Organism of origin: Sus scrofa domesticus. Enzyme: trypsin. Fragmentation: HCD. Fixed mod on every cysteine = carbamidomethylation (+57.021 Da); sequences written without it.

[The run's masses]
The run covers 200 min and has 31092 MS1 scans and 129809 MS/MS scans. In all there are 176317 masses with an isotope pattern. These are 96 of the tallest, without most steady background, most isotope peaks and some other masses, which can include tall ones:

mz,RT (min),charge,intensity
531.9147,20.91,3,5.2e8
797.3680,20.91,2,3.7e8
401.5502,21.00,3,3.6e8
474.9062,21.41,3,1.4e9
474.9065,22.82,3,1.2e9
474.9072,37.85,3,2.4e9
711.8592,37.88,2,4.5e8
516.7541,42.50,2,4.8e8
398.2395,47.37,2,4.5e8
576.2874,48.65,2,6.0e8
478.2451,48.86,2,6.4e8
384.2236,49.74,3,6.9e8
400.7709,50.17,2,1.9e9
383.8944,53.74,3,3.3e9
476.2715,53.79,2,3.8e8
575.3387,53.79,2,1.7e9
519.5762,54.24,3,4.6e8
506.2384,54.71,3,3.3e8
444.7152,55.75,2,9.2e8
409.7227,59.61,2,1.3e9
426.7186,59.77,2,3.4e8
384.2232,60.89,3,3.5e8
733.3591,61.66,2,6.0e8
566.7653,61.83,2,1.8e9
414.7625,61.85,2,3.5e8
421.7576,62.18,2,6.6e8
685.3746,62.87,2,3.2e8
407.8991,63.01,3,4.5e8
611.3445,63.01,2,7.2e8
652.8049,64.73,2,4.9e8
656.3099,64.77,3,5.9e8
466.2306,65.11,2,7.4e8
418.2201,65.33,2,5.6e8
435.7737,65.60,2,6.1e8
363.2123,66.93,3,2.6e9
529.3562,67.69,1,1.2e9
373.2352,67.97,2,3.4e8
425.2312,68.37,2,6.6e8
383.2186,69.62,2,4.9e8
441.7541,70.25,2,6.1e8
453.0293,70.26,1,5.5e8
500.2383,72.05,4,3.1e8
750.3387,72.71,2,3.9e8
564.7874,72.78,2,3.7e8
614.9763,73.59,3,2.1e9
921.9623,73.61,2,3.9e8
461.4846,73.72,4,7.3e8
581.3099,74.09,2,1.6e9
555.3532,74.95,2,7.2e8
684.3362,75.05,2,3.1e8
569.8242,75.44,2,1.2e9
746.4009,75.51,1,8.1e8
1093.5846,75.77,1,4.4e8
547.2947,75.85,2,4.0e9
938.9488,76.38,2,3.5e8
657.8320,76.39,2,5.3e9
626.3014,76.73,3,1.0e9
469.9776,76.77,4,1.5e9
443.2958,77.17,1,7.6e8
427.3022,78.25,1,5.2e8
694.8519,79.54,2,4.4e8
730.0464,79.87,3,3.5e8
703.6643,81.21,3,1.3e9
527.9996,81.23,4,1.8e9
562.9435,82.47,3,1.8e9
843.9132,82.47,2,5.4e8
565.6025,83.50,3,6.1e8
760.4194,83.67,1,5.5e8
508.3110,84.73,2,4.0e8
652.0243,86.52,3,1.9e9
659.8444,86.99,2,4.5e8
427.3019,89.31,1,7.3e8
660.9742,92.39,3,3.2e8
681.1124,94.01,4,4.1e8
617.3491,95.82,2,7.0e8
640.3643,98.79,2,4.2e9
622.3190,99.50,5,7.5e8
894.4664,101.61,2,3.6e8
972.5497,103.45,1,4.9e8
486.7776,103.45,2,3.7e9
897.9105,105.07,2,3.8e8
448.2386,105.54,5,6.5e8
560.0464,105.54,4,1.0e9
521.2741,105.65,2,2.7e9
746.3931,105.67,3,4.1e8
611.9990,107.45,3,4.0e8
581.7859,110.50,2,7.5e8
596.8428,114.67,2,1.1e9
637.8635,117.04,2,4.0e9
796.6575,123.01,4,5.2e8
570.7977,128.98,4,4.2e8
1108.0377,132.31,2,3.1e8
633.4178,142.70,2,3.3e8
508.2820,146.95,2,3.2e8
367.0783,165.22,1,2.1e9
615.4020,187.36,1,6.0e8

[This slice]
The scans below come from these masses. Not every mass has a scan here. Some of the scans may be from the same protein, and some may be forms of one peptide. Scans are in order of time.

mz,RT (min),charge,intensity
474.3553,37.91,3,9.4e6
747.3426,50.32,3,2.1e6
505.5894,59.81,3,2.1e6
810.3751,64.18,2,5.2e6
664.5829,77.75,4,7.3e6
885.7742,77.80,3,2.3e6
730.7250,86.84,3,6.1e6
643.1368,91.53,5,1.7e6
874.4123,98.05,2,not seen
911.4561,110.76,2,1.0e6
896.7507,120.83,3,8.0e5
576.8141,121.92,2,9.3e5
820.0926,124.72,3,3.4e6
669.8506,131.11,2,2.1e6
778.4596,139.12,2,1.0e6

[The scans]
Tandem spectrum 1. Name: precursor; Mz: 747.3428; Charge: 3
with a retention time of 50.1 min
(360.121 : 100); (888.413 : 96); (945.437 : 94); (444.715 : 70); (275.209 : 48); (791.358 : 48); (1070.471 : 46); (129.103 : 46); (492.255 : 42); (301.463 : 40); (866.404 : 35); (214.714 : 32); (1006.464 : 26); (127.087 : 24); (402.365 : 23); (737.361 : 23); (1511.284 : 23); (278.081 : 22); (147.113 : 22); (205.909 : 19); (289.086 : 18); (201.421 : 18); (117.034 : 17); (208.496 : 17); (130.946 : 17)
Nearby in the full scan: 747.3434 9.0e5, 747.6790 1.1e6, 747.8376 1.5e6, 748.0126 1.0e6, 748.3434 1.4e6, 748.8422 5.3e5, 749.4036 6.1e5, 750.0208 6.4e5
First choice: RGPP(+15.99)GAQGEM(+15.99)GPQGPP(+15.99)GEP(+15.99)GFR (0.35)
Interpreted peaks: y8 (888.413), y9 (945.437), y8^2 (444.715), y7 (791.358), b11 (1070.471), y4 (492.255), b9 (866.404), b11-CH4SO (1006.464), b8 (737.361)

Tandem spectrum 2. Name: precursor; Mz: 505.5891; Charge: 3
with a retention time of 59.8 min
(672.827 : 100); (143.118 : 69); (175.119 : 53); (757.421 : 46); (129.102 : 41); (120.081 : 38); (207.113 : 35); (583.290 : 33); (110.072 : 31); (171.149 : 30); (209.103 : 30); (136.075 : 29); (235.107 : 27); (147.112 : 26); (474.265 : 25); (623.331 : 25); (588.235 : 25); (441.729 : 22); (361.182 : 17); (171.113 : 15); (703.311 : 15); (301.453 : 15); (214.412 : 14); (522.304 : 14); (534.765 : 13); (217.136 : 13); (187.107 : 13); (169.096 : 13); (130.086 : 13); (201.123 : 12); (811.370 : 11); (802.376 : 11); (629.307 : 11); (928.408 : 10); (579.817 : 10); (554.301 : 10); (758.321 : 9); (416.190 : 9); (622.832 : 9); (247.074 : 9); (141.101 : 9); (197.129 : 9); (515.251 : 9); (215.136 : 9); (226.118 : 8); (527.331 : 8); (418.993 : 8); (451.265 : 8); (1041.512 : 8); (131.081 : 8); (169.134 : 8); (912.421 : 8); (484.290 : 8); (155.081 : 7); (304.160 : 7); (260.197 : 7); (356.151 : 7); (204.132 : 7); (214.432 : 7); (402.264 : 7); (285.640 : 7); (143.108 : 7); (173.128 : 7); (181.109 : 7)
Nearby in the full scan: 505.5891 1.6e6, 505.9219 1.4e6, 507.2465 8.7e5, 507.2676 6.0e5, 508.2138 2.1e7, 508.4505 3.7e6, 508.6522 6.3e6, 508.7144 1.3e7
First choice: GLSGDRGDP(+15.99)GLLGER (0.70)
Interpreted peaks: y13^2 (672.827), a2 (143.118), y1 (175.119), y7 (757.421), y4 (474.265), y3 (361.182), b2 (171.113), y12^2 (629.307), b10 (928.408), internal SGDR (416.190), y2 (304.160)

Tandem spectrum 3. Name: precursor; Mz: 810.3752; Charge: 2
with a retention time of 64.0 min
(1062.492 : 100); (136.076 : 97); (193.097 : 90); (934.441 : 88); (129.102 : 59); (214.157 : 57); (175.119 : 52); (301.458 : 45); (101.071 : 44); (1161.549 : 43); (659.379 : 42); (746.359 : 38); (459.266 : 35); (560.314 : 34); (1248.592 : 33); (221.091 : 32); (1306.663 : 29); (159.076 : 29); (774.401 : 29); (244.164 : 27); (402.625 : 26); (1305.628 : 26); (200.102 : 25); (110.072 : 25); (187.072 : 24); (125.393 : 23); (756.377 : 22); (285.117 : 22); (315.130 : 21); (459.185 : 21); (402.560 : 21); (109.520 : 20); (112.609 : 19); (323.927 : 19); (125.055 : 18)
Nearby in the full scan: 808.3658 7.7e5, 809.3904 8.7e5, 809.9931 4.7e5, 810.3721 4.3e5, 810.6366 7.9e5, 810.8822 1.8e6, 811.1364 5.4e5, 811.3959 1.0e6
First choice: DAQGSVQCDVTGQVR (0.99)
Interpreted peaks: y9 (1062.492), y8 (934.441), y1 (175.119), Imm-Q (101.071), y10 (1161.549), y6 (659.379), y4 (459.266), y5 (560.314), y11 (1248.592), a2 (159.076), y7 (774.401), y12 (1305.628), internal AQ (200.102), b2 (187.072), b3 (315.130), b5 (459.185)

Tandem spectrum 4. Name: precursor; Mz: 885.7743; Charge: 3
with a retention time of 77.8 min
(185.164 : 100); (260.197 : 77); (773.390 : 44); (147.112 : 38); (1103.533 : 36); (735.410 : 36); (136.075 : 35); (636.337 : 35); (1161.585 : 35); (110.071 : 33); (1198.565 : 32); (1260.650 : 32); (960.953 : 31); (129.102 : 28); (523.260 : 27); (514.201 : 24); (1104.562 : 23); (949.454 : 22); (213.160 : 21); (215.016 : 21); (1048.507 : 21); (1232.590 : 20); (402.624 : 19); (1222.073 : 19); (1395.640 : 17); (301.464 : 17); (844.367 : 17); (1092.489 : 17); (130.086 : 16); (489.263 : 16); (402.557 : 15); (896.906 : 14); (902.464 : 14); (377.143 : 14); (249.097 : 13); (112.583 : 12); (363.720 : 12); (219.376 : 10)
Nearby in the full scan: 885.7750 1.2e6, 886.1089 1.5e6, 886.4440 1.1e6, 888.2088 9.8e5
First choice: LVSGIQHPGSAGGVYETTQHFNDIK (0.99)
Interpreted peaks: a2 (185.164), y2 (260.197), y6 (773.390), y1 (147.112), y9 (1103.533), b7 (735.410), Imm-Y (136.075), y5 (636.337), b13 (1161.585), Imm-H (110.071), b23^2 (1198.565), b14 (1260.650), y18^2 (960.953), y1-H2O (129.102), internal HFND (514.201), b12 (1104.562), b2 (213.160), y10 (1232.590), y23^2 (1222.073), y11 (1395.640), y1-NH3 (130.086), y4 (489.263), internal FND (377.143)

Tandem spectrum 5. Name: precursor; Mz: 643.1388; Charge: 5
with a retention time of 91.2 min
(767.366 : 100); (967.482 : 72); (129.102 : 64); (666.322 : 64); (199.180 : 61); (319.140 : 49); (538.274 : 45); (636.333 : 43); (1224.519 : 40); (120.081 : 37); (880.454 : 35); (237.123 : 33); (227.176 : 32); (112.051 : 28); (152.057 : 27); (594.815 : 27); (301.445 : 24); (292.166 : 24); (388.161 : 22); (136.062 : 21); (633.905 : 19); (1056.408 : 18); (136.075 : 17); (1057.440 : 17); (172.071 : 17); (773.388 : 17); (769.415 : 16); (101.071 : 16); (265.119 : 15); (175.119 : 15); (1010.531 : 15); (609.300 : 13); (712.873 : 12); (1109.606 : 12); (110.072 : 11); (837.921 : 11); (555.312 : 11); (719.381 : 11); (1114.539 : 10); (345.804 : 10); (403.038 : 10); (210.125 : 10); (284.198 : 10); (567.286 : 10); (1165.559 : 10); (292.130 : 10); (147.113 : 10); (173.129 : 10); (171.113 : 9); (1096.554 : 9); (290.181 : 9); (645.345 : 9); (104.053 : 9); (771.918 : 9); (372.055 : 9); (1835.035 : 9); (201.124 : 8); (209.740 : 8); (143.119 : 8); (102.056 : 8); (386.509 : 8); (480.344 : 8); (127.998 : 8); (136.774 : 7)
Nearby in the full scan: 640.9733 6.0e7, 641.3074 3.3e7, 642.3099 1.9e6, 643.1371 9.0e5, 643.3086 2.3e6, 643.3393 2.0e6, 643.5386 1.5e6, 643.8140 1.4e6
First choice: RGAGIP(+15.99)GQHGQITQQELDTVVNTQHEILR (0.35)
Interpreted peaks: b11^2 (538.274), b13-H2O^2 (636.333), b12^2 (594.815), b15^2 (773.388), y13^2 (769.415), Imm-Q (101.071), y1 (175.119), y8 (1010.531), y12^2 (712.873), y9 (1109.606), Imm-H (110.072), b16^2 (837.921), y9^2 (555.312), b13^2 (645.345), Imm-E (102.056)

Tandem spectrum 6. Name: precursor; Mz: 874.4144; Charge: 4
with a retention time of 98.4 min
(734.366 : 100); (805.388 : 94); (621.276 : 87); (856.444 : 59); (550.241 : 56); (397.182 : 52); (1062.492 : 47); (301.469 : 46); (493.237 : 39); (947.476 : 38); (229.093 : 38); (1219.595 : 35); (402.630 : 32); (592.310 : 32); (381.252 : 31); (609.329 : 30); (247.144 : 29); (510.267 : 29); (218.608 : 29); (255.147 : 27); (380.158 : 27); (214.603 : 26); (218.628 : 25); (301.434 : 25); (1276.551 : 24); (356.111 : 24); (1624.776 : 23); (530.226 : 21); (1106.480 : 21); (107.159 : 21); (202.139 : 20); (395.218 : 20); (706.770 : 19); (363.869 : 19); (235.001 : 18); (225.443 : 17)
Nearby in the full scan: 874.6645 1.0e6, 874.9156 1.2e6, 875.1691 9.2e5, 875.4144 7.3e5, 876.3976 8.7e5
First choice: NNPAIVIIGNN(+0.98)GQIQYDHQNDGANQALASCQR (0.50) or NNPAIVIIGNNGQIQYDHQN(+0.98)DGANQALASCQR (0.10) or NNPAIVIIGN(+0.98)NGQIQYDHQNDGANQALASCQR (0.10) or NNPAIVIIGNNGQIQYDHQNDGAN(+0.98)QALASCQR (0.05)
Interpreted peaks for the first candidate: y6 (734.366), y7 (805.388), y5 (621.276), y4 (550.241), b4 (397.182), b5-NH3 (493.237), b2 (229.093), b6-NH3 (592.310), internal PAIV (381.252), b6 (609.329), b5 (510.267), b4-NH3 (380.158), y30-H2O^2 (1624.776)

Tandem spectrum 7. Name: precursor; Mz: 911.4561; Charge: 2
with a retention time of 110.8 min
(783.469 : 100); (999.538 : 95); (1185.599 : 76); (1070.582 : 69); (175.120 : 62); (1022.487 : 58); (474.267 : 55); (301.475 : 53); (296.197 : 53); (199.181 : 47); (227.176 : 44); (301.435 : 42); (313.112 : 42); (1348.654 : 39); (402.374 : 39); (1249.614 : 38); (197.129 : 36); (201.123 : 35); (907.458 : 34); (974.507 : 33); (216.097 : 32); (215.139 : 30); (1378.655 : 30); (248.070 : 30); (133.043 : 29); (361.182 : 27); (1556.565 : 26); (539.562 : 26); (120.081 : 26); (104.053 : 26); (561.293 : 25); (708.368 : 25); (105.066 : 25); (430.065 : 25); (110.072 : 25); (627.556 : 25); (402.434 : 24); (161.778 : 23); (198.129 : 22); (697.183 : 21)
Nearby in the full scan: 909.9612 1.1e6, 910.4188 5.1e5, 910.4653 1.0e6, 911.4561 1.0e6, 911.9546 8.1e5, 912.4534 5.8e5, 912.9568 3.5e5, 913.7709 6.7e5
First choice: LLSCYDASEPLVLGER (0.99)
Interpreted peaks: y7 (783.469), y9 (999.538), y11 (1185.599), y10 (1070.582), y1 (175.120), y4 (474.267), b3-H2O (296.197), a2 (199.181), b2 (227.176), b12 (1348.654), internal LS (201.123), internal SC (248.070), Imm-C(cam) (133.043), y3 (361.182)

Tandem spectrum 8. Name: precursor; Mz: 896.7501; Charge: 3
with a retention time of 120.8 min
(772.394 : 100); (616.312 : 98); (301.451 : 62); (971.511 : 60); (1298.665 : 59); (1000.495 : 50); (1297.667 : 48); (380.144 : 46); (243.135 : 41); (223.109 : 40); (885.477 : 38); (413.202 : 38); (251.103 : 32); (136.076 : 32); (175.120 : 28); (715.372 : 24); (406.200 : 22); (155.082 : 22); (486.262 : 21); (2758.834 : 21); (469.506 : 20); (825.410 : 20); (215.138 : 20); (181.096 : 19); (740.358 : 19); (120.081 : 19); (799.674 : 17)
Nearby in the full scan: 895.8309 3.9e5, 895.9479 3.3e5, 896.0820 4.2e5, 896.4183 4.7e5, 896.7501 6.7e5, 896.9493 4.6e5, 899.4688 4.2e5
First choice: IEYYSDSEDSSIPTVDLGVPNTER as its M+2 isotope (0.90)
Interpreted peaks: y7 (772.394), y5 (616.312), y12 M+1 (1298.665), y9 (1000.495), y12 (1297.667), b2 (243.135), internal YS-CO (223.109), y8 (885.477), internal PTVD (413.202), internal YS (251.103), Imm-Y (136.076), y1 (175.120), y6 (715.372), b3 (406.200), a2 (215.138)

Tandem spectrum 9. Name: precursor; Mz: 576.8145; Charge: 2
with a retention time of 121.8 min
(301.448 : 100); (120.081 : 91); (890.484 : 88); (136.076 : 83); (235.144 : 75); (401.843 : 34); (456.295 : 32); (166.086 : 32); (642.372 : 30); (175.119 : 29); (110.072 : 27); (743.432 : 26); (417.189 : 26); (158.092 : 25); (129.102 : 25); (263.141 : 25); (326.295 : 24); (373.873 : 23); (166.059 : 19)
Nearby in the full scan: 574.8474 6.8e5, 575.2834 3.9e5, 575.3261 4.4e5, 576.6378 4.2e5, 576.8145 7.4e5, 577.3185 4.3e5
First choice: VYFTWLAPR (0.99)
Interpreted peaks: Imm-F (120.081), y7 (890.484), Imm-Y (136.076), a2 (235.144), y4 (456.295), y5 (642.372), y1 (175.119), y6 (743.432), y1-NH3 (158.092), b2 (263.141)

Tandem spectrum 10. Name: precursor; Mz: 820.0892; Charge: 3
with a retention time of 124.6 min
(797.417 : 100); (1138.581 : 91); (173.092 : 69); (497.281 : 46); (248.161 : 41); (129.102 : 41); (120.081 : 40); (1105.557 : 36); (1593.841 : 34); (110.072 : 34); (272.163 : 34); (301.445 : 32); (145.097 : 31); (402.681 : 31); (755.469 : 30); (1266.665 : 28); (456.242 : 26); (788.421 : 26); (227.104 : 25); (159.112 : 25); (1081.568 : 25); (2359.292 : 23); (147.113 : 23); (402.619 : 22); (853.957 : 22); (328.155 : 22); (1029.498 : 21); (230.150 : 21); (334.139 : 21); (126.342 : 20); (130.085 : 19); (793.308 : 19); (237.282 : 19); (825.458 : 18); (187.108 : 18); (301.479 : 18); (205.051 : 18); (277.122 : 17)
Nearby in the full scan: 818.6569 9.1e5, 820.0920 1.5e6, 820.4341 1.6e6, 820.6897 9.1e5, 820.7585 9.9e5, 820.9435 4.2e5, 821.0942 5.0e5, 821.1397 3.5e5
First choice: TAVFGFEIPETKGPDSTALPQPR (0.90)
Interpreted peaks: y15^2 (797.417), y11 (1138.581), b2 (173.092), y4 (497.281), Imm-F (120.081), y15 (1593.841), b3 (272.163), a2 (145.097), y12 (1266.665), internal PETK (456.242), y15-H2O^2 (788.421), internal PE (227.104), y10 (1081.568), y16^2 (853.957), internal TK (230.150), internal GFE (334.139)

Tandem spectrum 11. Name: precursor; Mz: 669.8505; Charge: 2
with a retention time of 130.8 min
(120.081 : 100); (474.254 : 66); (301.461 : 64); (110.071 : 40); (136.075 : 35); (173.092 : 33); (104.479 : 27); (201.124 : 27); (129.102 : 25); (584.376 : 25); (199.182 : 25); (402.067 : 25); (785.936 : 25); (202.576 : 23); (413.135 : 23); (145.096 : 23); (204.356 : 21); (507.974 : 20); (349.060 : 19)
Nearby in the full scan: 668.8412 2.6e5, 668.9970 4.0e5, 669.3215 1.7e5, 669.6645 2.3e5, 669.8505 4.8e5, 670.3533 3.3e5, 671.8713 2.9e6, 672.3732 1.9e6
First choice: TAVFGFEIPETK (0.60)
Interpreted peaks: Imm-F (120.081), y4 (474.254), b2 (173.092), y1-H2O (129.102), a2 (145.096)

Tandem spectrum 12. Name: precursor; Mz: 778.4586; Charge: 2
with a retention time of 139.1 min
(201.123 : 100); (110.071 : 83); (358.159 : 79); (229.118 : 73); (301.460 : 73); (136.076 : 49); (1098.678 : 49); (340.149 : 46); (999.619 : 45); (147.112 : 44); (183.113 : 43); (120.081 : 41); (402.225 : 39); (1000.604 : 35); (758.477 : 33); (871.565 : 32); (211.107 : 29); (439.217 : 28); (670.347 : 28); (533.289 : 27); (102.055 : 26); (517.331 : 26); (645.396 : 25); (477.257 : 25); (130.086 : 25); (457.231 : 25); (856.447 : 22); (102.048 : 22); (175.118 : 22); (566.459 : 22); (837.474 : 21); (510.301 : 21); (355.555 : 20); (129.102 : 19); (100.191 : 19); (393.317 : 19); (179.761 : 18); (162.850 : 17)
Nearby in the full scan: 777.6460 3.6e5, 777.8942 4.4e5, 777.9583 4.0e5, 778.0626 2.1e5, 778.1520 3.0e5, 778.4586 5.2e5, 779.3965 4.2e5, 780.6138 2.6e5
First choice: EVEVVQIIQASVIK as its M+1 isotope (0.99)
Interpreted peaks: a2 (201.123), b3 (358.159), b2 (229.118), y10 (1098.678), b3-H2O (340.149), y9 (999.619), y1 (147.112), y7 (758.477), y8 (871.565), b2-H2O (211.107), b4-H2O (439.217), a1 (102.055), y5 (517.331), y6 (645.396), y1-NH3 (130.086), b4 (457.231), y1-H2O (129.102)

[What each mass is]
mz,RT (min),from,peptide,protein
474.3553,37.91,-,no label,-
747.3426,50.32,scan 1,RGPP(+15.99)GAQGEM(+15.99)GPQGPP(+15.99)GEP(+15.99)GFR (only a guess),"COL4A2, if the peptide is right"
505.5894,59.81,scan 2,GLSGDRGDP(+15.99)GLLGER (uncertain),"COL4A2, if the peptide is right"
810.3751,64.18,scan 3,DAQGSVQCDVTGQVR,MVP
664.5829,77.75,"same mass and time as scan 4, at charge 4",LVSGIQHPGSAGGVYETTQHFNDIK,LMAN1
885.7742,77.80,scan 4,LVSGIQHPGSAGGVYETTQHFNDIK,LMAN1
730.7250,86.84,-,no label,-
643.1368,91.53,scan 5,RGAGIP(+15.99)GQHGQITQQELDTVVNTQHEILR (only a guess),"LMAN1, if the peptide is right"
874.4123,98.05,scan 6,NNPAIVIIGNN(+0.98)GQIQYDHQNDGANQALASCQR (only a guess),"LMAN1, if the peptide is right"
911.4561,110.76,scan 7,LLSCYDASEPLVLGER,B3GLCT
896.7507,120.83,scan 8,IEYYSDSEDSSIPTVDLGVPNTER as its M+2 isotope,B3GLCT
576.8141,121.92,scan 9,VYFTWLAPR,B3GLCT
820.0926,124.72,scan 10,TAVFGFEIPETKGPDSTALPQPR,MVP
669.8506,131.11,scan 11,TAVFGFEIPETK (uncertain),"MVP, if the peptide is right"
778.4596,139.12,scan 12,EVEVVQIIQASVIK as its M+1 isotope,MVP

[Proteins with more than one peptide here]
- Scans 3, 10 and 12: 3 peptides of Major vault protein (MVP, A0A4X1TW99). These scans cover residues 68-82, 156-169 and 601-623 of its 900 residues. Scan 11 may belong here too.
- Scans 7, 8 and 9: 3 peptides of Beta-1,3-glucosyltransferase (B3GLCT, A0A4X1TII3). These scans cover residues 299-322, 363-378 and 474-482 of its 499 residues.